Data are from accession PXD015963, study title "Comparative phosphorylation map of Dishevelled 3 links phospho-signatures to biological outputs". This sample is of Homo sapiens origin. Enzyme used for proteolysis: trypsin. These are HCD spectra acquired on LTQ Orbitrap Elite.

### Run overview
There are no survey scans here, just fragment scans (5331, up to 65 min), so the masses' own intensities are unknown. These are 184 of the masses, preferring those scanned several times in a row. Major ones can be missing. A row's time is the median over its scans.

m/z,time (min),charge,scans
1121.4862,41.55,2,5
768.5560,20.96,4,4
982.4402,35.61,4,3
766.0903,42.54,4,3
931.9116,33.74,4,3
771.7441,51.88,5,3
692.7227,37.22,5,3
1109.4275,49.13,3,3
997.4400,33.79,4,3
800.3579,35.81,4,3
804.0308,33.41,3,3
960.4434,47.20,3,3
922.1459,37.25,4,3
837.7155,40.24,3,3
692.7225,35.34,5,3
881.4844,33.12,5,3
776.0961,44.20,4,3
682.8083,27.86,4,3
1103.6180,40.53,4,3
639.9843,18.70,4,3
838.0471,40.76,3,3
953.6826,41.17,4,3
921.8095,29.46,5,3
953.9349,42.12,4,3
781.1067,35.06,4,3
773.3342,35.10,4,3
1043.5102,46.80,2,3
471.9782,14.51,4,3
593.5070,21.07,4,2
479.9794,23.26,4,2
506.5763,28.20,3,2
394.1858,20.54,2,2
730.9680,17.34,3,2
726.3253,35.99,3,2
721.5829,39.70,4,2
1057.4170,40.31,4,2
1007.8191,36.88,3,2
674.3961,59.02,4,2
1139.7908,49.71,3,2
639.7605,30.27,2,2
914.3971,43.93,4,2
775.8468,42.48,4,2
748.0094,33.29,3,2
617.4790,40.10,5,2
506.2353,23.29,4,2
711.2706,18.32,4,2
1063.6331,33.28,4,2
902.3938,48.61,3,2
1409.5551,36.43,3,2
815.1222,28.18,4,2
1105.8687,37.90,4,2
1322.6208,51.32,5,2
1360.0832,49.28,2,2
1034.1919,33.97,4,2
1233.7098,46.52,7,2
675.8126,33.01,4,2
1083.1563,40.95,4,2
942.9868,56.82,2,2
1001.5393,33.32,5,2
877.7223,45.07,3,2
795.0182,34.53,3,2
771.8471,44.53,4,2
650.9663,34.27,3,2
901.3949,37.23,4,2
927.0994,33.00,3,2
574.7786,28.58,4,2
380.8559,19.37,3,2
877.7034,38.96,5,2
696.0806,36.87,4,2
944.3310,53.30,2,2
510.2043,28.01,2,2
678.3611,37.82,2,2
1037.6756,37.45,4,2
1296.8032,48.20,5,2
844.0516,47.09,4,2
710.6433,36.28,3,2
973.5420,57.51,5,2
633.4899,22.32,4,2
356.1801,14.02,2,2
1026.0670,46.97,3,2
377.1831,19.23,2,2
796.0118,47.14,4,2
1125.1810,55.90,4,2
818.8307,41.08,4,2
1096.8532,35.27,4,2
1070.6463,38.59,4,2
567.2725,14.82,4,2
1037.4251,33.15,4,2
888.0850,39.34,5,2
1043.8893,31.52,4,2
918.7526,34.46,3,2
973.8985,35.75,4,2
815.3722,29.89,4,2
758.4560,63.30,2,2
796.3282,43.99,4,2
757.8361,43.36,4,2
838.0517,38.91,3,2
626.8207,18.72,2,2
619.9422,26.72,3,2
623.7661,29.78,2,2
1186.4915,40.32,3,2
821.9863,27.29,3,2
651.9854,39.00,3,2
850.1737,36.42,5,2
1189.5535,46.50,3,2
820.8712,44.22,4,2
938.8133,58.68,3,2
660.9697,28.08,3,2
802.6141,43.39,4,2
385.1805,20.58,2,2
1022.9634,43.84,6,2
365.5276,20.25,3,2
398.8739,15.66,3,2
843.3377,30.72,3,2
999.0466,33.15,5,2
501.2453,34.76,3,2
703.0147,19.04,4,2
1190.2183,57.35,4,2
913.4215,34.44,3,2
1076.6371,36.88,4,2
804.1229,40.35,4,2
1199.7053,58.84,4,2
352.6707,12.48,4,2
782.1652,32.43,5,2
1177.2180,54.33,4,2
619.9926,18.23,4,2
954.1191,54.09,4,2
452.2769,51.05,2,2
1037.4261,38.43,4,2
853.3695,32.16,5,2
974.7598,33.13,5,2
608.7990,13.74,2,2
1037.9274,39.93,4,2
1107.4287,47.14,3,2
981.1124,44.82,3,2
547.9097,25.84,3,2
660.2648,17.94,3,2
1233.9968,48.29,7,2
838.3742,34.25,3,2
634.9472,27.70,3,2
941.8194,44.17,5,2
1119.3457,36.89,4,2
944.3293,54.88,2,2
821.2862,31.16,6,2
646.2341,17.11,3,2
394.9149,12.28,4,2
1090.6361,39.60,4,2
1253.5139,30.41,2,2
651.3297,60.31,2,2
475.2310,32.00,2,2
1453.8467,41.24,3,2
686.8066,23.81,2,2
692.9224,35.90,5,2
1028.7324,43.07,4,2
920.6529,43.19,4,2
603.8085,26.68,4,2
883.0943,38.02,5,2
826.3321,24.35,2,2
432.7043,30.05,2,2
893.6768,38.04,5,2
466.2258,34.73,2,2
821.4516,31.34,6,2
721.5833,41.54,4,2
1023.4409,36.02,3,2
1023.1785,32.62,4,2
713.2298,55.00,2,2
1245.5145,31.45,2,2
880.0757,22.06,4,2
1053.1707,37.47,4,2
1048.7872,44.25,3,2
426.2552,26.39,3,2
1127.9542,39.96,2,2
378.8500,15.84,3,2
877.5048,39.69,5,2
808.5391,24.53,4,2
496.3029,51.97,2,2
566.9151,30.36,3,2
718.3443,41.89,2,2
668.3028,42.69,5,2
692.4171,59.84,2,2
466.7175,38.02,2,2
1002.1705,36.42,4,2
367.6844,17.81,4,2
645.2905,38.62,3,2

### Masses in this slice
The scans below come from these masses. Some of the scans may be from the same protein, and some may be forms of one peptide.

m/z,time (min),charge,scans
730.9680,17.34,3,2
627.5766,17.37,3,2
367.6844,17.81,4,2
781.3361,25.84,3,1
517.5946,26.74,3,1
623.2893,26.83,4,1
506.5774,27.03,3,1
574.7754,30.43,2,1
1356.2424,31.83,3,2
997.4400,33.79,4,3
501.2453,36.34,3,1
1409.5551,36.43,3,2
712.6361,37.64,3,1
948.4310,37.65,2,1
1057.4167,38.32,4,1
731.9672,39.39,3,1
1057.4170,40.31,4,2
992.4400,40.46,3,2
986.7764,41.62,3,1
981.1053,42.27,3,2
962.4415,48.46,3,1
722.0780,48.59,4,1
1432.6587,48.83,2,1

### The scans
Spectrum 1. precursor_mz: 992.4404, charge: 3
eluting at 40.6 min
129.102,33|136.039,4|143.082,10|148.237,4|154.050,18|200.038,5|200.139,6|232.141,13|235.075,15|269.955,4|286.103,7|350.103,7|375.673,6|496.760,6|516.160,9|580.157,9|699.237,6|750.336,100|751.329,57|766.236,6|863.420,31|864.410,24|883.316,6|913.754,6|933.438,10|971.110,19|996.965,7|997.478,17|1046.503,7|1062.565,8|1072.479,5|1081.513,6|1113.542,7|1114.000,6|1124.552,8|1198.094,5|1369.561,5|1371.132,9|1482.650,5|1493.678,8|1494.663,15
Fragment matches: 232.141 y2 | 750.336 y6 | 375.673 y6 2+ | 863.420 y7 | 1062.565 y9 | 1493.678 y13 | 1046.503 y18 2+ | 1124.552 y20 2+ | 1198.094 y21 2+ | 235.075 b2 | 350.103 b3 | 580.157 b5 | 883.316 b8 | 286.103 b3-CH4SO | 516.160 b5-CH4SO | 766.236 b7-H2O | 200.139 int(AK)
Suggested sequence: SM[Oxidation]DDDFGVVKEEISDDNAKLPC[Carbamidomethyl]FNGR picked at isotope +1
Confidence: tentative
Lower-ranked matches: SM[Oxidation]DDDFGVVKEEISDDN[Deamidated]AKLPC[Carbamidomethyl]FNGR (doubtful); SM[Oxidation]DDDFGVVKEEISDDNAKLPC[Carbamidomethyl]FN[Deamidated]GR (doubtful)
Protein: Segment polarity protein dishevelled homolog DVL-3 (DVL3, Q92997), if the peptide is right

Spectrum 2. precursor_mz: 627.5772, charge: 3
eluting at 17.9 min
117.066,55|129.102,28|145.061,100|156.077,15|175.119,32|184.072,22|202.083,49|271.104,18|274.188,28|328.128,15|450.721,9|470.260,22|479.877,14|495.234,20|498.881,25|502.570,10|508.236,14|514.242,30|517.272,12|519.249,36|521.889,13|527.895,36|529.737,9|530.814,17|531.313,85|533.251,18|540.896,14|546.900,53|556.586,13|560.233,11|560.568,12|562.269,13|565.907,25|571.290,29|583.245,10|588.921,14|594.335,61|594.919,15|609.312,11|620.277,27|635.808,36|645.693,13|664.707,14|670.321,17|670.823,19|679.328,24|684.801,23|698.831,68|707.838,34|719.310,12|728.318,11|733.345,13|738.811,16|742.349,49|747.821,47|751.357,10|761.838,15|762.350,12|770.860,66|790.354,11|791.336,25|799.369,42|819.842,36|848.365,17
Fragment matches: 175.119 y1 | 450.721 y7 2+ | 519.249 y8 2+ | 620.277 y10 2+ | 684.801 y11 2+ | 728.318 y12 2+ | 145.061 b2 | 202.083 b3 | 470.260 y8-H3PO4 2+ | 571.290 y10-H3PO4 2+ | 635.808 y11-H3PO4 2+ | 679.328 y12-H3PO4 2+ | 719.310 y12-H2O 2+ | 707.838 y13-H3PO4 2+ | 747.821 y13-H2O 2+ | 791.336 y14-H3PO4 2+ | 819.842 y15-H3PO4 2+ | 848.365 y16-H3PO4 2+ | 184.072 b3-H2O | 271.104 b4-H3PO4 | 328.128 b5-H3PO4 | 117.066 a2 | 594.919 precursor-H3PO4 3+
Suggested sequence: SGGS[Phospho]GSESDHTTRS[Phospho]SLR
Confidence: doubtful
Lower-ranked matches: SGGS[Phospho]GSESDHT[Phospho]TRSSLR (doubtful); SGGS[Phospho]GSESDHTTRSS[Phospho]LR (doubtful); SGGS[Phospho]GSESDHTT[Phospho]RSSLR (doubtful)
The fragments leave the site open.
Protein: Segment polarity protein dishevelled homolog DVL-3 (DVL3, Q92997), if the peptide is right

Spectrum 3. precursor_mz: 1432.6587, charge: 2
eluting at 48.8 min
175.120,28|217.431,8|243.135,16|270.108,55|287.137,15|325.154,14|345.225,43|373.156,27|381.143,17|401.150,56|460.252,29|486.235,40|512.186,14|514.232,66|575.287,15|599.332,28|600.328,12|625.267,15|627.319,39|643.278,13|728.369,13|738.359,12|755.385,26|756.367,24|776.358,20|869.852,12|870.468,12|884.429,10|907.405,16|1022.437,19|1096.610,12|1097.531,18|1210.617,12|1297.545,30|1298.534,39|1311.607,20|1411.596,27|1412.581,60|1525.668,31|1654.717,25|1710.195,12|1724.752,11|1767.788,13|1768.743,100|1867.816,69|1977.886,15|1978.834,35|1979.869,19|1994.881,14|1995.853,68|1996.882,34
Fragment matches: 175.120 y1 | 345.225 y3 | 460.252 y4 | 575.287 y5 | 776.358 y7 | 907.405 y8 | 1022.437 y9 | 1298.534 y11 | 1412.581 y12 | 1525.668 y13 | 1654.717 y14 | 1768.743 y15 | 1867.816 y16 | 1995.853 y17 | 1311.607 y23 2+ | 243.135 b2 | 643.278 b6 | 756.367 b7 | 1210.617 b11 | 1977.886 y17-H2O | 1978.834 y17-NH3 | 625.267 b6-H2O | 738.359 b7-H2O | 728.369 a7 | 270.108 int(PGD) | 401.150 int(PGDM) | 514.232 int(PGDML) | 627.319 int(PGDMLL)
Suggested sequence: IEPGDMLLQVNEINFEN[Deamidated]MSNDDAVR
Confidence: confident
Protein: Segment polarity protein dishevelled homolog DVL-3 (DVL3, Q92997)

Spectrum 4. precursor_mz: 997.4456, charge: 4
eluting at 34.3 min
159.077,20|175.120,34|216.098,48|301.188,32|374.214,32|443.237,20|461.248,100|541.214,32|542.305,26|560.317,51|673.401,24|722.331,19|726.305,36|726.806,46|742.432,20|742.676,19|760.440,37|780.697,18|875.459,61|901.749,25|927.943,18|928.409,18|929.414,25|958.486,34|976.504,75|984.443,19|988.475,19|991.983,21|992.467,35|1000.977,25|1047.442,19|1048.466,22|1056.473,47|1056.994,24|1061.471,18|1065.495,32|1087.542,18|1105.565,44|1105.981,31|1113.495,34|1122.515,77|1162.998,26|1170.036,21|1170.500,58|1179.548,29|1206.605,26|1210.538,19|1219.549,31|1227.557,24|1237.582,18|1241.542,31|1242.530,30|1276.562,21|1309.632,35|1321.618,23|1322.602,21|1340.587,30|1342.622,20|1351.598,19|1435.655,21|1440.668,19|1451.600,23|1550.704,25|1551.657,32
Fragment matches: 175.120 y1 | 374.214 y3 | 461.248 y4 | 560.317 y5 | 673.401 y6 | 760.440 y7 | 875.459 y8 | 976.504 y9 | 1105.565 y10 | 1206.605 y11 | 1321.618 y12 | 1435.655 y13 | 1550.704 y14 | 159.077 b2 | 216.098 b3 | 1309.632 b13 | 1276.562 b25 2+ | 443.237 y4-H2O | 542.305 y5-H2O | 742.432 y7-H2O | 958.486 y9-H2O | 1087.542 y10-H2O | 927.943 b20-H3PO4 2+ | 991.983 b21-H3PO4 2+ | 1056.473 b22-H3PO4 2+ | 1113.495 b23-H3PO4 2+ | 1170.036 b24-H3PO4 2+ | 1210.538 b24-NH3 2+ | 1227.557 b25-H3PO4 2+
Suggested sequence: TGGIGDSRPPSFHPHAGGGS[Phospho]QENLDNDTETDSLVSAQR
Confidence: tentative
Lower-ranked matches: TGGIGDS[Phospho]RPPSFHPHAGGGSQENLDNDTETDSLVSAQR (doubtful); TGGIGDSRPPS[Phospho]FHPHAGGGSQENLDNDTETDSLVSAQR (doubtful)
The fragments leave the site open.
Protein: Segment polarity protein dishevelled homolog DVL-3 (DVL3, Q92997)

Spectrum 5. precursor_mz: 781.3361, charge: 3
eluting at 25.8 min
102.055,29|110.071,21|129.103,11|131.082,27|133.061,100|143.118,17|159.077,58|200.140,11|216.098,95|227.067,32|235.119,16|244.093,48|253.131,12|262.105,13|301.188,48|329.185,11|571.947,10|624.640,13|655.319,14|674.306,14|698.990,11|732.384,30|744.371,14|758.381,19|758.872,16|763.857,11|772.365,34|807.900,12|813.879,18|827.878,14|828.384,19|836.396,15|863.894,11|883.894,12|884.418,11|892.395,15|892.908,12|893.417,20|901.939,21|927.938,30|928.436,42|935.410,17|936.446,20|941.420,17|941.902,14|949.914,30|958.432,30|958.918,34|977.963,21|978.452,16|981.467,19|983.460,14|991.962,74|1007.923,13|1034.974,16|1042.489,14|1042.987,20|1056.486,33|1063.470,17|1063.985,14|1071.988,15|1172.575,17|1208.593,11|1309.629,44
Fragment matches: 133.061 y1 | 262.105 y2 | 159.077 b2 | 216.098 b3 | 329.185 b4 | 744.371 b8 | 1172.575 b12 | 1309.629 b13 | 655.319 b13 2+ | 772.365 b15 2+ | 807.900 b16 2+ | 836.396 b17 2+ | 893.417 b19 2+ | 244.093 y2-H2O | 935.410 y10-H3PO4 | 958.432 y19-H3PO4 2+ | 1071.988 y22-H3PO4 2+ | 763.857 b15-NH3 2+ | 827.878 b17-NH3 2+ | 884.418 b19-H2O 2+ | 927.938 b20-H3PO4 2+ | 991.962 b21-H3PO4 2+ | 1056.486 b22-H3PO4 2+ | 131.082 a2 | 301.188 a4 | 235.119 int(HP) | 102.055 immonium E | 110.071 immonium H | 828.384 b17-NH3 2+ iso1 | 928.436 b20-H3PO4 2+ iso1
Suggested sequence: TGGIGDSRPPSFHPHAGGGS[Phospho]QEN
Confidence: confident
Protein: Segment polarity protein dishevelled homolog DVL-3 (DVL3, Q92997)

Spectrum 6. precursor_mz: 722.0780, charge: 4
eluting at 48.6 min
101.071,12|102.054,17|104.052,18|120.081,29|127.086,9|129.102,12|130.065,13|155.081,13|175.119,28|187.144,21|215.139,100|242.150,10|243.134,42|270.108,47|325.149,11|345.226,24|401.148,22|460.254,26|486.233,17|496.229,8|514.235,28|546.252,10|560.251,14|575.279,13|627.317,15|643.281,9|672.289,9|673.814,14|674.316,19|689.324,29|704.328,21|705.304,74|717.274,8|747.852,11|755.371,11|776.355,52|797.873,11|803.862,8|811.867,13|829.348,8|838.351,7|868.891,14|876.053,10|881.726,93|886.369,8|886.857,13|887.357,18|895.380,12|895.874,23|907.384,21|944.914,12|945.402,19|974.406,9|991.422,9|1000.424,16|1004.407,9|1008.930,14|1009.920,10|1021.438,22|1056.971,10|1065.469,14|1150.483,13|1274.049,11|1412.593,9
Compared with scan 3, the neutral mass is about 20.98 Da heavier. Recurring here: that scan's b2, b6, y1, y3, y4, y5, y7 and y8.
Fragment matches: 175.119 y1 | 345.226 y3 | 460.254 y4 | 575.279 y5 | 689.324 y6 | 776.355 y7 | 907.384 y8 | 1021.438 y9 | 1150.483 y10 | 838.351 y14 2+ | 895.380 y15 2+ | 944.914 y16 2+ | 1008.930 y17 2+ | 1065.469 y18 2+ | 243.134 b2 | 643.281 b6 | 672.289 y6-NH3 | 1004.407 y9-NH3 | 829.348 y14-H2O 2+ | 886.369 y15-H2O 2+ | 886.857 y15-NH3 2+ | 1000.424 y17-NH3 2+ | 1056.971 y18-NH3 2+ | 215.139 a2 | 127.086 int(PG-CO) | 155.081 int(PG) | 242.150 int(LQ) | 270.108 int(PGD) | 401.148 int(PGDM) | 514.235 int(PGDML) | 627.317 int(PGDMLL) | 101.071 immonium Q | 102.054 immonium E | 104.052 immonium M | 120.081 immonium F | 887.357 y15-NH3 2+ iso1 | 895.874 y15 2+ iso1
Suggested sequence: IEPGDMLLQVNEINFENMSNDDAVR plus a sodium ion in place of a proton (+21.982 Da), site not determined
Confidence: fairly confident
Protein: Segment polarity protein dishevelled homolog DVL-3 (DVL3, Q92997)

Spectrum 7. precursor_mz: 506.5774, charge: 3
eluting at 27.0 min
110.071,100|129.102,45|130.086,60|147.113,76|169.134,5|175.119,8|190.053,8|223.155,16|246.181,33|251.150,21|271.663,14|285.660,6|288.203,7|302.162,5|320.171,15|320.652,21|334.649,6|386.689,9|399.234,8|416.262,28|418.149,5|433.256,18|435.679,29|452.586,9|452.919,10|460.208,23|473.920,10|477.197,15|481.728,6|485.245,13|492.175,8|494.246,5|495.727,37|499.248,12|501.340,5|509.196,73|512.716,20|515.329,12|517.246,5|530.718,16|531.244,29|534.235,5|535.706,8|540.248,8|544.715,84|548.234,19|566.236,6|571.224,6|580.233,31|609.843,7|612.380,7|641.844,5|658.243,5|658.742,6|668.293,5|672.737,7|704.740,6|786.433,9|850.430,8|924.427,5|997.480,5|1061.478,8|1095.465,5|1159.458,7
Fragment matches: 147.113 y1 | 246.181 y2 | 501.340 y5 | 850.430 y8 | 494.246 y9 2+ | 251.150 b2 | 418.149 b3 | 668.293 b5 | 334.649 b5 2+ | 435.679 b7 2+ | 509.196 b8 2+ | 544.715 b9 2+ | 1159.458 b10 | 580.233 b10 2+ | 129.102 y1-H2O | 130.086 y1-NH3 | 786.433 y8-CH4SO | 485.245 y9-H2O 2+ | 641.844 y12-H3PO4 2+ | 320.171 b3-H3PO4 | 433.256 b4-H3PO4 | 285.660 b5-H3PO4 2+ | 386.689 b7-H3PO4 2+ | 460.208 b8-H3PO4 2+ | 495.727 b9-H3PO4 2+ | 535.706 b9-H2O 2+ | 1061.478 b10-H3PO4 | 1095.465 b10-CH4SO | 531.244 b10-H3PO4 2+ | 571.224 b10-H2O 2+ | 223.155 a2 | 473.920 precursor-H3PO4 3+ | 110.071 immonium H
Suggested sequence: HLS[Phospho]IHSDM[Oxidation]AAIVK
Confidence: confident
Protein: Segment polarity protein dishevelled homolog DVL-3 (DVL3, Q92997)

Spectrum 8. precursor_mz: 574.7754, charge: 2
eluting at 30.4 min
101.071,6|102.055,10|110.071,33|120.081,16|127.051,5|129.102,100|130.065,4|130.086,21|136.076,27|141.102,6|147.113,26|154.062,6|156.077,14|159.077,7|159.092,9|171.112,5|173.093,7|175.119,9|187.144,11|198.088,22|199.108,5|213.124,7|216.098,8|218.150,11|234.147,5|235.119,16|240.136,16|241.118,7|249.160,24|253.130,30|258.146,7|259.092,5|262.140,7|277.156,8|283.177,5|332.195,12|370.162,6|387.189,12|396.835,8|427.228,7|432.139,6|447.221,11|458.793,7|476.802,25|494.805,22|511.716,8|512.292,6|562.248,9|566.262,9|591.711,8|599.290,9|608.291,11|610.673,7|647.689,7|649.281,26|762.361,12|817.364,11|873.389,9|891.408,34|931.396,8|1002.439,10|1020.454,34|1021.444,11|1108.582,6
Fragment matches: 147.113 y1 | 218.150 y2 | 332.195 y3 | 447.221 y4 | 562.248 y5 | 649.281 y6 | 762.361 y7 | 891.408 y8 | 1020.454 y9 | 258.146 b2 | 387.189 b3 | 817.364 b7 | 931.396 b8 | 1002.439 b9 | 129.102 y1-H2O | 130.086 y1-NH3 | 873.389 y8-H2O | 240.136 b2-H2O | 241.118 b2-NH3 | 370.162 b3-NH3 | 566.262 precursor-NH3 2+ | 432.139 int(SDDN) | 102.055 immonium E
Suggested sequence: KEEISDDNAK
Confidence: confident
Protein: Segment polarity protein dishevelled homolog DVL-3 (DVL3, Q92997)

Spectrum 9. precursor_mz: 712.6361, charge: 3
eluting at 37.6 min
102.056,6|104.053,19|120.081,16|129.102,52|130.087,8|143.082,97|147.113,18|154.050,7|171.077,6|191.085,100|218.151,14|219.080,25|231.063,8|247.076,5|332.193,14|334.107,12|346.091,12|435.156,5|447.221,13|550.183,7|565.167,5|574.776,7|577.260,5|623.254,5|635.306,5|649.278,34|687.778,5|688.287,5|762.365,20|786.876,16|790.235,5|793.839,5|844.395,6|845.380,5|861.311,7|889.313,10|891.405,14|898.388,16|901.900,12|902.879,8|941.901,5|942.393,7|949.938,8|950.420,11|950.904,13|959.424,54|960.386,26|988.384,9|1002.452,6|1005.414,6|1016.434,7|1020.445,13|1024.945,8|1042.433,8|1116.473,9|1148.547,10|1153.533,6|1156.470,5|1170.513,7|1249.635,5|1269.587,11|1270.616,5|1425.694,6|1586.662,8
Fragment matches: none made
Suggested sequence: no confident match

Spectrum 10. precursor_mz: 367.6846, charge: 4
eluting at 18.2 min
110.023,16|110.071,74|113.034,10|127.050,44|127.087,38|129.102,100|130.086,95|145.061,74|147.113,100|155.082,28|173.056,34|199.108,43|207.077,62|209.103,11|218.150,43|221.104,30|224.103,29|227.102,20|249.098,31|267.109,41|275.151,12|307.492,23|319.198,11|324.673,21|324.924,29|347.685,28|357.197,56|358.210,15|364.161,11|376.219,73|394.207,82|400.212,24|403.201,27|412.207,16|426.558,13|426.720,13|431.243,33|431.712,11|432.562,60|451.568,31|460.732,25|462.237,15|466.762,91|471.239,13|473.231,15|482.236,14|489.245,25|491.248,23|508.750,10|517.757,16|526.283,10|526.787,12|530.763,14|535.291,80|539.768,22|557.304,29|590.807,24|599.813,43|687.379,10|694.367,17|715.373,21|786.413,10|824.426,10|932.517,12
Fragment matches: 147.113 y1 | 218.150 y2 | 319.198 y3 | 376.219 y4 | 491.248 y5 | 431.243 y8 2+ | 932.517 y9 | 466.762 y9 2+ | 535.291 y10 2+ | 357.197 y10 3+ | 599.813 y11 2+ | 400.212 y11 3+ | 432.562 y12 3+ | 324.673 y12 4+ | 451.568 y13 3+ | 173.056 b2 | 489.245 b9 2+ | 129.102 y1-H2O | 130.086 y1-NH3 | 358.210 y4-H2O | 473.231 y5-H2O | 526.283 y10-H2O 2+ | 590.807 y11-H2O 2+ | 145.061 a2 | 127.087 int(GP-CO) | 155.082 int(GP) | 199.108 int(PE-CO) | 209.103 int(HA) | 227.102 int(PE) | 249.098 int(EH-H2O) | 267.109 int(EH) | 364.161 int(PEH) | 110.071 immonium H | 324.924 y12 4+ iso1 | 526.787 y10-H2O 2+ iso1
Suggested sequence: DGPEHATRLN[Deamidated]GTAK
Confidence: confident
Protein: Segment polarity protein dishevelled homolog DVL-3 (DVL3, Q92997)

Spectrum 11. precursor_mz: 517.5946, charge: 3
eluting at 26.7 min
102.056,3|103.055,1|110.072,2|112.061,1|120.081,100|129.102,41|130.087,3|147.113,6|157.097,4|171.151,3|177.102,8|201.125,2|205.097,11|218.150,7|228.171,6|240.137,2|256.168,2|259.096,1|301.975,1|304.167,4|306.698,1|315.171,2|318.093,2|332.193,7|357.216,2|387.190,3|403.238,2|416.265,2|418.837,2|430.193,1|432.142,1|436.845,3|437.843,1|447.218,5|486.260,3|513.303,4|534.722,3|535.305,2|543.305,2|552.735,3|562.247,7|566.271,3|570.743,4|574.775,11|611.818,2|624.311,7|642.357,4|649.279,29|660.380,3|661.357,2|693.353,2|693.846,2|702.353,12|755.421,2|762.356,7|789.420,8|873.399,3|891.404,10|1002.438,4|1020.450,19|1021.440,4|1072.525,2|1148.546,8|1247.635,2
Compared with scan 8, the neutral mass is about 402.23 Da heavier. Recurring here: that scan's y2, y3, y4, y5, y6, y7, y8 and y9. Moved by the same mass: scan 8's b2 to 660.380 (b6 here), b3 to 789.420 (b7 here).
Fragment matches: 147.113 y1 | 218.150 y2 | 332.193 y3 | 447.218 y4 | 562.247 y5 | 649.279 y6 | 762.356 y7 | 891.404 y8 | 1020.450 y9 | 1148.546 y10 | 574.775 y10 2+ | 624.311 y11 2+ | 702.353 y13 2+ | 205.097 b2 | 304.167 b3 | 403.238 b4 | 660.380 b6 | 789.420 b7 | 129.102 y1-H2O | 130.087 y1-NH3 | 201.125 y2-NH3 | 430.193 y4-NH3 | 873.399 y8-H2O | 1002.438 y9-H2O | 693.353 y13-H2O 2+ | 693.846 y13-NH3 2+ | 642.357 b6-H2O | 486.260 b9-H2O 2+ | 177.102 a2 | 157.097 int(GV) | 228.171 int(VK) | 256.168 int(GVV) | 318.093 int(SDD) | 357.216 int(VKE) | 387.190 int(KEE) | 102.056 immonium E | 120.081 immonium F
Suggested sequence: FGVVKEEISDDNAK
Confidence: confident
Protein: Segment polarity protein dishevelled homolog DVL-3 (DVL3, Q92997)

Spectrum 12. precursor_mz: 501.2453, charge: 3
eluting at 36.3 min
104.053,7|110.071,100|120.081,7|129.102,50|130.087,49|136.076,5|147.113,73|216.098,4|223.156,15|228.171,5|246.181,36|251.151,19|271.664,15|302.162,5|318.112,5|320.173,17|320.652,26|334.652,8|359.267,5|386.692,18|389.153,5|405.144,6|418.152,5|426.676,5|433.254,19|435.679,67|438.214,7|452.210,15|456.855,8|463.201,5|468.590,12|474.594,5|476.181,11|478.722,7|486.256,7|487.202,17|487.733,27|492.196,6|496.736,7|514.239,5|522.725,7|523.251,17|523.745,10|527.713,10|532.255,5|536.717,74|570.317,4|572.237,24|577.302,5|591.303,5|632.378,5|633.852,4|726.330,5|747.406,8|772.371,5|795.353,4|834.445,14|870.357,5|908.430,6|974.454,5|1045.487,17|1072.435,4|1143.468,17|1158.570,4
Relative to scan 7, the neutral mass is about 16.00 Da lighter. Shared peaks include that scan's b2, b3, b5 2+, b7 2+, y1 and y2. Shifted by that mass, divided by the ion's charge: scan 7's b9 2+ to 536.717, b10 to 1143.468, b10 2+ to 572.237, y8 to 834.445, y9 2+ to 486.256.
Fragment matches: 147.113 y1 | 246.181 y2 | 359.267 y3 | 632.378 y6 | 747.406 y7 | 834.445 y8 | 486.256 y9 2+ | 251.151 b2 | 418.152 b3 | 334.652 b5 2+ | 870.357 b7 | 435.679 b7 2+ | 1072.435 b9 | 536.717 b9 2+ | 1143.468 b10 | 572.237 b10 2+ | 129.102 y1-H2O | 130.087 y1-NH3 | 228.171 y2-H2O | 577.302 y11-H3PO4 2+ | 633.852 y12-H3PO4 2+ | 320.173 b3-H3PO4 | 433.254 b4-H3PO4 | 570.317 b5-H3PO4 | 772.371 b7-H3PO4 | 386.692 b7-H3PO4 2+ | 426.676 b7-H2O 2+ | 452.210 b8-H3PO4 2+ | 492.196 b8-H2O 2+ | 974.454 b9-H3PO4 | 487.733 b9-H3PO4 2+ | 527.713 b9-H2O 2+ | 1045.487 b10-H3PO4 | 523.251 b10-H3PO4 2+ | 1158.570 b11-H3PO4 | 223.156 a2 | 468.590 precursor-H3PO4 3+ | 318.112 int(DMA) | 405.144 int(SDMA) | 104.053 immonium M | 110.071 immonium H
Suggested sequence: HLS[Phospho]IHSDMAAIVK
Confidence: confident
Protein: Segment polarity protein dishevelled homolog DVL-3 (DVL3, Q92997)

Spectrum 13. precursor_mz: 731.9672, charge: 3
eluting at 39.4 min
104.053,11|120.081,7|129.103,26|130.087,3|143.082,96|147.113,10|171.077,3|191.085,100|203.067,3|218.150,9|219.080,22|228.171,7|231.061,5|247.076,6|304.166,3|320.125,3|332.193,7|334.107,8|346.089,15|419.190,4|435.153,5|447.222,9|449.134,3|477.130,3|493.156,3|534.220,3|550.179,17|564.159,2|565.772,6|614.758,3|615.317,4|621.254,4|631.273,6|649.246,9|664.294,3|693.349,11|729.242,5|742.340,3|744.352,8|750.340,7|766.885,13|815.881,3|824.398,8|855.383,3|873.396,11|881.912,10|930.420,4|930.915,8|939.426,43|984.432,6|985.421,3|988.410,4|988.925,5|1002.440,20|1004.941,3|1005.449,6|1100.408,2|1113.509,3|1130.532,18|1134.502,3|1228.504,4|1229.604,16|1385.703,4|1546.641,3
Relative to scan 11, the neutral mass is about 643.12 Da heavier. The peaks in common include scan 11's y1, y2, y3 and y4.
Fragment matches: 147.113 y1 | 218.150 y2 | 332.193 y3 | 447.222 y4 | 729.242 y6 | 1100.408 y9 | 1228.504 y10 | 614.758 y10 2+ | 664.294 y11 2+ | 742.340 y13 2+ | 815.881 y14 2+ | 873.396 y15 2+ | 930.915 y16 2+ | 988.410 y17 2+ | 219.080 b2 | 334.107 b3 | 449.134 b4 | 564.159 b5 | 129.103 y1-H2O | 130.087 y1-NH3 | 631.273 y6-H3PO4 | 744.352 y7-H3PO4 | 1002.440 y9-H3PO4 | 1130.532 y10-H3PO4 | 565.772 y10-H3PO4 2+ | 1229.604 y11-H3PO4 | 1385.703 y13-H3PO4 | 693.349 y13-H3PO4 2+ | 766.885 y14-H3PO4 2+ | 824.398 y15-H3PO4 2+ | 881.912 y16-H3PO4 2+ | 939.426 y17-H3PO4 2+ | 1004.941 y18-H3PO4 2+ | 191.085 a2 | 203.067 int(DD-CO) | 228.171 int(VK) | 231.061 int(DD) | 247.076 int(MD) | 304.166 int(FGV) | 320.125 int(DFG) | 346.089 int(DDD) | 419.190 int(DFGV) | 435.153 int(DDFG) | 477.130 int(MDDD) | 493.156 int(DDDF) | 104.053 immonium M | 120.081 immonium F | 1005.449 y18-H3PO4 2+ iso1
Suggested sequence: SMDDDFGVVKEEIS[Phospho]DDNAK
Confidence: confident
Protein: Segment polarity protein dishevelled homolog DVL-3 (DVL3, Q92997)

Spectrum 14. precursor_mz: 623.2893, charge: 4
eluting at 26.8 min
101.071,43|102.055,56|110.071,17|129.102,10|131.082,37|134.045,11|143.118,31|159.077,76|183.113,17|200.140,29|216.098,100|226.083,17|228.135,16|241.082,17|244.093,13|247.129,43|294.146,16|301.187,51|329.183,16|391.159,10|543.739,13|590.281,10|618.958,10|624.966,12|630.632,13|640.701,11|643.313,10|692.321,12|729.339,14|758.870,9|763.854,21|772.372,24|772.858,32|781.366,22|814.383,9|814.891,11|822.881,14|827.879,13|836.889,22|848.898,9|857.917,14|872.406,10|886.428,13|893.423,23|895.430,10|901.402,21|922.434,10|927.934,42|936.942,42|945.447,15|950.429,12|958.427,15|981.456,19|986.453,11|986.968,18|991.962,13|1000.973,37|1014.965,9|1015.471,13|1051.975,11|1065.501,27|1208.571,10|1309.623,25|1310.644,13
Relative to scan 5, the neutral mass is about 148.14 Da heavier. Recurring here: that scan's b2, b3, b4, b13, b15 2+ and b19 2+.
Fragment matches: 134.045 y1 | 247.129 y2 | 159.077 b2 | 216.098 b3 | 329.183 b4 | 1309.623 b13 | 772.372 b15 2+ | 893.423 b19 2+ | 936.942 b20 2+ | 624.966 b20 3+ | 1000.973 b21 2+ | 1065.501 b22 2+ | 986.453 y19-H2O 2+ | 763.854 b15-NH3 2+ | 927.934 b20-H2O 2+ | 991.962 b21-H2O 2+ | 131.082 a2 | 301.187 a4 | 200.140 int(NL-CO) | 226.083 int(EN-H2O) | 228.135 int(NL) | 244.093 int(EN) | 101.071 immonium Q | 102.055 immonium E | 110.071 immonium H
Suggested sequence: TGGIGDSRPPSFHPHAGGGSQENLD
Confidence: fairly confident
Protein: Segment polarity protein dishevelled homolog DVL-3 (DVL3, Q92997)

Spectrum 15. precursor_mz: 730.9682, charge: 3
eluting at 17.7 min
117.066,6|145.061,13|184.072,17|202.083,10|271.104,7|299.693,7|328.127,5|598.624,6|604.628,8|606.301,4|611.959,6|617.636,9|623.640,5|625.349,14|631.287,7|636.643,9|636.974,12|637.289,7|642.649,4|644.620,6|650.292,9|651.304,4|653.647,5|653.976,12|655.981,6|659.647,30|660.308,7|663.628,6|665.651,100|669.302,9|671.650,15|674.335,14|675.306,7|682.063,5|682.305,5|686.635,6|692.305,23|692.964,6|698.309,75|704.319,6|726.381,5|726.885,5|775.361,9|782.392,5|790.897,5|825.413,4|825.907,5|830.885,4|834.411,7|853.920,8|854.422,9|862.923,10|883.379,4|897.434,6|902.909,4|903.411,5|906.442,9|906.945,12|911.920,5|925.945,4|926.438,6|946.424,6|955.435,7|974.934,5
Fragment matches: 299.693 y5 2+ | 674.335 y11 2+ | 775.361 y13 2+ | 911.920 y16 2+ | 145.061 b2 | 202.083 b3 | 625.349 y11-H3PO4 2+ | 726.381 y13-H3PO4 2+ | 790.897 y14-H3PO4 2+ | 830.885 y14-H2O 2+ | 862.923 y16-H3PO4 2+ | 902.909 y16-H2O 2+ | 946.424 y17-H3PO4 2+ | 974.934 y18-H3PO4 2+ | 184.072 b3-H2O | 271.104 b4-H3PO4 | 328.127 b5-H3PO4 | 117.066 a2 | 698.309 precursor-H3PO4 3+ | 726.885 y13-H3PO4 2+ iso1 | 903.411 y16-H2O 2+ iso1
Suggested sequence: SGGS[Phospho]GSESDHTTRSS[Phospho]LRGPR
Confidence: doubtful
Lower-ranked matches: SGGS[Phospho]GSESDHTTRS[Phospho]SLRGPR (doubtful); SGGS[Phospho]GSESDHTT[Phospho]RSSLRGPR (doubtful); SGGS[Phospho]GSESDHT[Phospho]TRSSLRGPR (doubtful)
The fragments leave the site open.
Protein: Segment polarity protein dishevelled homolog DVL-3 (DVL3, Q92997), if the peptide is right

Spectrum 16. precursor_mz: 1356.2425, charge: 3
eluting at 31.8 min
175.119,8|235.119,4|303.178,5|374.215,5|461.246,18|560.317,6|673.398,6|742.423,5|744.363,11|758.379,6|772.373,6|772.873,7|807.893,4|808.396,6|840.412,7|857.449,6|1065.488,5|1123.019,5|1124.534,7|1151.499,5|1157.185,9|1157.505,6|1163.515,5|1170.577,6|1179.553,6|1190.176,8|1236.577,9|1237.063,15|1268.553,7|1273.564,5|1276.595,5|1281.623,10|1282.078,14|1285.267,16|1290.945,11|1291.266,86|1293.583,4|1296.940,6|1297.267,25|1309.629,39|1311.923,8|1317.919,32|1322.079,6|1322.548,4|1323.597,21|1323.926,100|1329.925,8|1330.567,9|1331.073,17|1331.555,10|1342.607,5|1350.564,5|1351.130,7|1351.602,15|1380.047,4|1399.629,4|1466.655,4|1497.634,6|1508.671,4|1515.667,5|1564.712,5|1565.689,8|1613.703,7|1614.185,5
Fragment matches: 175.119 y1 | 303.178 y2 | 374.215 y3 | 461.246 y4 | 560.317 y5 | 673.398 y6 | 744.363 b8 | 1309.629 b13 | 772.373 b15 2+ | 807.893 b16 2+ | 1065.488 b22 2+ | 1236.577 b25 2+ | 1293.583 b26 2+ | 1614.185 b31 2+ | 742.423 y7-H3PO4 | 857.449 y8-H3PO4 | 1268.553 y11-H3PO4 | 1497.634 y13-H3PO4 | 1330.567 y25-H3PO4 2+ | 1342.607 b27-NH3 2+ | 1323.597 precursor-H3PO4 3+ | 1350.564 precursor-NH3 3+ | 772.873 b15 2+ iso1 | 808.396 b16 2+ iso1 | 1331.073 y25-H3PO4 2+ iso1
Suggested sequence: TGGIGDSRPPSFHPHAGGGSQENLDNDTET[Phospho]DS[Phospho]LVSAQR
Confidence: tentative
Lower-ranked matches: TGGIGDSRPPSFHPHAGGGSQENLDNDT[Phospho]ETDS[Phospho]LVSAQR (tentative)
The fragments leave the site open.
Protein: Segment polarity protein dishevelled homolog DVL-3 (DVL3, Q92997)

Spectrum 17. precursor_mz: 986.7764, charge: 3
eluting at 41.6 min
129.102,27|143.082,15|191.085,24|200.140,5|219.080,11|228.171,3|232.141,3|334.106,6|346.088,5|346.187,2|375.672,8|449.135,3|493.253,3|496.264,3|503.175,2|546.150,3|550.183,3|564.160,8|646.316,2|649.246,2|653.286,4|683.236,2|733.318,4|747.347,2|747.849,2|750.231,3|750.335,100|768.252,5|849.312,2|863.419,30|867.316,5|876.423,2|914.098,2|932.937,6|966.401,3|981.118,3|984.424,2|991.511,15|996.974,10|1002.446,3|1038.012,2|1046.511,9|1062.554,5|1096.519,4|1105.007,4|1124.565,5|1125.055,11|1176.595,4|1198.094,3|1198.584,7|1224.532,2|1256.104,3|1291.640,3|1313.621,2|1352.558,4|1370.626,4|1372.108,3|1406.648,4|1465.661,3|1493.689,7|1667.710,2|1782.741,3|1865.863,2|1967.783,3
Compared with scan 13, this peptide measures about 764.43 Da heavier. Shared peaks include that scan's b2, b3, b4 and b5. Shifted by that mass, divided by the ion's charge: scan 13's y6 to 1493.689 (y13 here), y10 2+ to 996.974 (y17 2+ here), y11 2+ to 1046.511 (y18 2+ here), y13 2+ to 1124.565 (y20 2+ here), y14 2+ to 1198.094 (y21 2+ here).
Fragment matches: 232.141 y2 | 346.187 y3 | 493.253 y4 | 653.286 y5 | 750.335 y6 | 375.672 y6 2+ | 863.419 y7 | 991.511 y8 | 496.264 y8 2+ | 1062.554 y9 | 1176.595 y10 | 1291.640 y11 | 646.316 y11 2+ | 1406.648 y12 | 1493.689 y13 | 747.347 y13 2+ | 932.937 y16 2+ | 996.974 y17 2+ | 1046.511 y18 2+ | 1124.565 y20 2+ | 1198.094 y21 2+ | 1370.626 y24 2+ | 219.080 b2 | 334.106 b3 | 449.135 b4 | 564.160 b5 | 768.252 b7 | 867.316 b8 | 966.401 b9 | 1352.558 b12 | 1465.661 b13 | 733.318 b13 2+ | 1667.710 b15 | 1782.741 b16 | 984.424 b18 2+ | 1105.007 b20 2+ | 1038.012 y18-NH3 2+ | 546.150 b5-H2O | 750.231 b7-H2O | 849.312 b8-H2O | 1224.532 b22-H2O 2+ | 191.085 a2 | 981.118 precursor-NH3 3+ | 200.140 int(AK) | 228.171 int(VK) | 346.088 int(DDD) | 747.849 y13 2+ iso1
Suggested sequence: SMDDDFGVVKEEISDDNAKLPC[Carbamidomethyl]FNGR
Confidence: confident
Protein: Segment polarity protein dishevelled homolog DVL-3 (DVL3, Q92997)

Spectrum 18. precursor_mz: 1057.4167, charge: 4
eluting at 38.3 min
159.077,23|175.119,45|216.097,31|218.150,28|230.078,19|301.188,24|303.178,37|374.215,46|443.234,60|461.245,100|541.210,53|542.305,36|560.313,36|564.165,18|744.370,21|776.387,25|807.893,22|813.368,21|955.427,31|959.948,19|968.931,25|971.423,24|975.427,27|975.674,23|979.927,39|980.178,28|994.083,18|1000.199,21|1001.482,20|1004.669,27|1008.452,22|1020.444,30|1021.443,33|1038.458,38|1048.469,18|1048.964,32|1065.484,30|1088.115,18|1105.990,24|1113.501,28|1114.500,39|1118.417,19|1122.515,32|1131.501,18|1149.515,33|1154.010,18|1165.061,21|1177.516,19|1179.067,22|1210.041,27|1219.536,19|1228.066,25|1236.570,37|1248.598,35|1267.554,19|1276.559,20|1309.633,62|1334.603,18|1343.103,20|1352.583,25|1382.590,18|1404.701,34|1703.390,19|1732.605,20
Fragment matches: none made
Suggested sequence: no reliable match

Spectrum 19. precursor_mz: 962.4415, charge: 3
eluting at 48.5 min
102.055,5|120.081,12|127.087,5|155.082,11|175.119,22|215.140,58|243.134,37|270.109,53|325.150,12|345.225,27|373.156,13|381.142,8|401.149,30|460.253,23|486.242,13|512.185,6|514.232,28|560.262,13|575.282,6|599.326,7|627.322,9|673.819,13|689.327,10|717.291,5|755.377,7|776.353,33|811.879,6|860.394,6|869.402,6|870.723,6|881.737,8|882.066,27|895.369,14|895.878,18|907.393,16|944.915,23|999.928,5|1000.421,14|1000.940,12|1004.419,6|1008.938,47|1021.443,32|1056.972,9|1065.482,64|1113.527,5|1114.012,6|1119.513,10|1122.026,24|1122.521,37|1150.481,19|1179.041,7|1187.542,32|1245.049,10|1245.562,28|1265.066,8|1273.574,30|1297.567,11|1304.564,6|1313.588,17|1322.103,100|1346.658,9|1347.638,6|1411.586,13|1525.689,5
Same neutral mass as scan 6, in a different charge state and at about the same time. Recurring here: scan 6's y7, y8, y9, y10, y15 2+, y16 2+, y17 2+ and y18 2+.
Fragment matches: 175.119 y1 | 345.225 y3 | 460.253 y4 | 575.282 y5 | 689.327 y6 | 776.353 y7 | 907.393 y8 | 1021.443 y9 | 1150.481 y10 | 1297.567 y11 | 1411.586 y12 | 895.369 y15 2+ | 944.915 y16 2+ | 1008.938 y17 2+ | 1065.482 y18 2+ | 1122.026 y19 2+ | 1187.542 y20 2+ | 1245.049 y21 2+ | 1273.574 y22 2+ | 1322.103 y23 2+ | 881.737 y23 3+ | 243.134 b2 | 1004.419 y9-NH3 | 999.928 y17-H2O 2+ | 1000.421 y17-NH3 2+ | 1056.972 y18-NH3 2+ | 1113.527 y19-NH3 2+ | 1179.041 y20-NH3 2+ | 1265.066 y22-NH3 2+ | 1313.588 y23-NH3 2+ | 215.140 a2 | 127.087 int(PG-CO) | 155.082 int(PG) | 270.109 int(PGD) | 401.149 int(PGDM) | 514.232 int(PGDML) | 627.322 int(PGDMLL) | 102.055 immonium E | 120.081 immonium F | 895.878 y15 2+ iso1 | 1122.521 y19 2+ iso1
Suggested sequence: IEPGDMLLQVNEINFENMSNDDAVR and a sodium ion in place of a proton (+21.982 Da), position not fixed by the fragments
Confidence: fairly confident
Protein: Segment polarity protein dishevelled homolog DVL-3 (DVL3, Q92997)

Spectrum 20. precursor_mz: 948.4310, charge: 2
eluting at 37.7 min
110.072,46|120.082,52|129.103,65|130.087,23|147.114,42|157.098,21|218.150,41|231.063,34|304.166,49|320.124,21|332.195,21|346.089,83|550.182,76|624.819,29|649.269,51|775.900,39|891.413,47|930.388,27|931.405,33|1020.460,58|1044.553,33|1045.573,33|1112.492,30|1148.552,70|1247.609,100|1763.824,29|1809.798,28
Against scan 11, this peptide measures about 345.09 Da heavier. Shared peaks include scan 11's y1, y2, y3, y8, y9 and y10. Moved by the same mass: scan 11's b2 to 550.182 (b5 here).
Fragment matches: 147.114 y1 | 218.150 y2 | 332.195 y3 | 891.413 y8 | 1020.460 y9 | 1148.552 y10 | 1247.609 y11 | 775.900 y14 2+ | 231.063 b2 | 346.089 b3 | 550.182 b5 | 129.103 y1-H2O | 130.087 y1-NH3 | 1763.824 y16-NH3 | 157.098 int(GV) | 304.166 int(FGV) | 320.124 int(DFG) | 120.082 immonium F
Suggested sequence: DDDFGVVKEEISDDNAK
Confidence: confident
Protein: Segment polarity protein dishevelled homolog DVL-3 (DVL3, Q92997)

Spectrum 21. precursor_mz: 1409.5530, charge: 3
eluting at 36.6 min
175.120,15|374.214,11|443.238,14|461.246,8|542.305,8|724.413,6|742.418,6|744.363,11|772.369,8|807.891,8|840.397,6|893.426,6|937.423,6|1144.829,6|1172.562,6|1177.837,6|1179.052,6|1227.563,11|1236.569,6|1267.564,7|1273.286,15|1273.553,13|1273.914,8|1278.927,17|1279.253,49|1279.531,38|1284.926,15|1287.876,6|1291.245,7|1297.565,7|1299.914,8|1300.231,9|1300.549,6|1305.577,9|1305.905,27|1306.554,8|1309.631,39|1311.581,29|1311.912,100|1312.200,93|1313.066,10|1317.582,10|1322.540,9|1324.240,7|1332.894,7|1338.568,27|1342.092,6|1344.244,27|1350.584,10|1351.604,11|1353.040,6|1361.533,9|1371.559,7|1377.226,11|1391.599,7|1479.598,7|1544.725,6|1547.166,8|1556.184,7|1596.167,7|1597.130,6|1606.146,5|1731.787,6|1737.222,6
Fragment matches: none made
Suggested sequence: no reliable match

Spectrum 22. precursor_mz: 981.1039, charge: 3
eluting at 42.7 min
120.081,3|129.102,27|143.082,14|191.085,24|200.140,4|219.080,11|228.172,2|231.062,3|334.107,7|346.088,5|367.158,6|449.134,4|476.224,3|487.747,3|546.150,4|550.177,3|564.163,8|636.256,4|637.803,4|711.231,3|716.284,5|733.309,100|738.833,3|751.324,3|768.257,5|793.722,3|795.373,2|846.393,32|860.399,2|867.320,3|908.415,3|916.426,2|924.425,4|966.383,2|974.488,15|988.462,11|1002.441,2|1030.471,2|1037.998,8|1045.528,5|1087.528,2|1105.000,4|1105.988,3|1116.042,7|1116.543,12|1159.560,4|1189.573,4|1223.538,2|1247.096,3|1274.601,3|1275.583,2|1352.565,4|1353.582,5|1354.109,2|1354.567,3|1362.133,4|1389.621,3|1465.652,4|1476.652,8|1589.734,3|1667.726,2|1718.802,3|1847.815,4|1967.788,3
Compared with scan 17, the neutral mass is about 17.02 Da lighter. Shared peaks include scan 17's b5, b7, b8, b9, b12, b13, b15 and b20 2+. Moved by the same mass, divided by the ion's charge: scan 17's y4 to 476.224, y5 to 636.256, y6 to 733.309, y6 2+ to 367.158, y7 to 846.393.
Fragment matches: 476.224 y4 | 636.256 y5 | 733.309 y6 | 367.158 y6 2+ | 846.393 y7 | 974.488 y8 | 487.747 y8 2+ | 1045.528 y9 | 1159.560 y10 | 1274.601 y11 | 637.803 y11 2+ | 1389.621 y12 | 1476.652 y13 | 738.833 y13 2+ | 1589.734 y14 | 795.373 y14 2+ | 1718.802 y15 | 1847.815 y16 | 924.425 y16 2+ | 988.462 y17 2+ | 1037.998 y18 2+ | 1087.528 y19 2+ | 1116.042 y20 2+ | 1189.573 y21 2+ | 1247.096 y22 2+ | 1362.133 y24 2+ | 908.415 y24 3+ | 219.080 b2 | 334.107 b3 | 449.134 b4 | 564.163 b5 | 711.231 b6 | 768.257 b7 | 867.320 b8 | 966.383 b9 | 1223.538 b11 | 1352.565 b12 | 1465.652 b13 | 1667.726 b15 | 1105.000 b20 2+ | 716.284 y6-NH3 | 546.150 b5-H2O | 191.085 a2 | 200.140 int(AK) | 228.172 int(VK) | 231.062 int(DD) | 346.088 int(DDD) | 120.081 immonium F | 1116.543 y20 2+ iso1
Suggested sequence: SMDDDFGVVKEEISDDNAKLPC[Carbamidomethyl]FN[Ammonia-loss]GR
Confidence: leaning
Protein: Segment polarity protein dishevelled homolog DVL-3 (DVL3, Q92997), if the peptide is right

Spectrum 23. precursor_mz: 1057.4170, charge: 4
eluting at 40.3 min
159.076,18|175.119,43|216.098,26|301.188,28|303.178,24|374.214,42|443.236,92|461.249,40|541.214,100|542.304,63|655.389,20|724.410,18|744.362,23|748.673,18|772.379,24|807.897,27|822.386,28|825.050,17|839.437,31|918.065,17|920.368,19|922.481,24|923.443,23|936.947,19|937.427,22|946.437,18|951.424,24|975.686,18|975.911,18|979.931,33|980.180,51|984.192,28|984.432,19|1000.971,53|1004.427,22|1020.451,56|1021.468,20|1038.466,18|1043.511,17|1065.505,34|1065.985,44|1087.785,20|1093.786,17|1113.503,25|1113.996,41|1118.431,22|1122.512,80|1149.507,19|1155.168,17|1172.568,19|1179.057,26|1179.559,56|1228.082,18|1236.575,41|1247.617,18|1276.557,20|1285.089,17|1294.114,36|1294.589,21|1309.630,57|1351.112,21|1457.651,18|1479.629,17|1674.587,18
Against scan 5, this peptide measures about 1884.65 Da heavier. Shared peaks include scan 5's b2, b3, b8, b12, b13, b15 2+ and b16 2+.
Fragment matches: 175.119 y1 | 303.178 y2 | 374.214 y3 | 541.214 y4 | 920.368 y7 | 159.076 b2 | 216.098 b3 | 744.362 b8 | 1172.568 b12 | 1309.630 b13 | 772.379 b15 2+ | 807.897 b16 2+ | 936.947 b20 2+ | 1000.971 b21 2+ | 1065.505 b22 2+ | 1122.512 b23 2+ | 748.673 b23 3+ | 1179.057 b24 2+ | 1236.575 b25 2+ | 1351.112 b27 2+ | 1004.427 b29 3+ | 443.236 y4-H3PO4 | 542.304 y5-H3PO4 | 655.389 y6-H3PO4 | 822.386 y7-H3PO4 | 937.427 y8-H3PO4 | 1118.431 y9-H3PO4 | 1113.503 b23-H2O 2+ | 1113.996 b23-NH3 2+ | 1285.089 b26-NH3 2+ | 1179.559 b24 2+ iso1
Suggested sequence: TGGIGDSRPPSFHPHAGGGSQENLDNDT[Phospho]ET[Phospho]DS[Phospho]LVS[Phospho]AQR
Confidence: fairly confident
Protein: Segment polarity protein dishevelled homolog DVL-3 (DVL3, Q92997)

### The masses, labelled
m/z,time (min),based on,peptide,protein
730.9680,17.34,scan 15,SGGS[Phospho]GSESDHTTRSS[Phospho]LRGPR (only a guess),"DVL3, if the peptide is right"
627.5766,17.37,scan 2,SGGS[Phospho]GSESDHTTRS[Phospho]SLR (only a guess),"DVL3, if the peptide is right"
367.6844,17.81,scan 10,DGPEHATRLN[Deamidated]GTAK,DVL3
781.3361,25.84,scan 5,TGGIGDSRPPSFHPHAGGGS[Phospho]QEN,DVL3
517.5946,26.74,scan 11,FGVVKEEISDDNAK,DVL3
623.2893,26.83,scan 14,TGGIGDSRPPSFHPHAGGGSQENLD,DVL3
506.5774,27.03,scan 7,HLS[Phospho]IHSDM[Oxidation]AAIVK,DVL3
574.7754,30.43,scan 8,KEEISDDNAK,DVL3
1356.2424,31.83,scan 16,TGGIGDSRPPSFHPHAGGGSQENLDNDTET[Phospho]DS[Phospho]LVSAQR (site uncertain),DVL3
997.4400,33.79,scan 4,TGGIGDSRPPSFHPHAGGGS[Phospho]QENLDNDTETDSLVSAQR (site uncertain),DVL3
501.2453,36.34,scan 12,HLS[Phospho]IHSDMAAIVK,DVL3
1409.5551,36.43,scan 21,not assigned,-
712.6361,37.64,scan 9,not assigned,-
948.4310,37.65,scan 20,DDDFGVVKEEISDDNAK,DVL3
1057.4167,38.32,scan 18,not assigned,-
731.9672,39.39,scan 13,SMDDDFGVVKEEIS[Phospho]DDNAK,DVL3
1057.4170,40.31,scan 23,TGGIGDSRPPSFHPHAGGGSQENLDNDT[Phospho]ET[Phospho]DS[Phospho]LVS[Phospho]AQR,DVL3
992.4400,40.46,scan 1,SM[Oxidation]DDDFGVVKEEISDDNAKLPC[Carbamidomethyl]FNGR picked at isotope +1 (uncertain),"DVL3, if the peptide is right"
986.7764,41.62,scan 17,SMDDDFGVVKEEISDDNAKLPC[Carbamidomethyl]FNGR,DVL3
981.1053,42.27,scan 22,SMDDDFGVVKEEISDDNAKLPC[Carbamidomethyl]FN[Ammonia-loss]GR (uncertain),"DVL3, if the peptide is right"
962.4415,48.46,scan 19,IEPGDMLLQVNEINFENMSNDDAVR with a sodium ion in place of a proton (+21.982 Da) (unlocalised),DVL3
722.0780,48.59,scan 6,IEPGDMLLQVNEINFENMSNDDAVR + a sodium ion in place of a proton (+21.982 Da) (site open),DVL3
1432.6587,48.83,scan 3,IEPGDMLLQVNEINFEN[Deamidated]MSNDDAVR,DVL3

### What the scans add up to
- Scans 3, 4, 5, 6, 7, 8, 10, 11, 12, 13, 14, 16, 17, 19, 20 and 23: 11 peptides of Segment polarity protein dishevelled homolog DVL-3 (DVL3, Q92997). These scans cover residues 48-73, 106-143, 150-163, 293-317 and 405-417 of its 716 residues. Scans 1, 2, 15 and 22 may belong here too.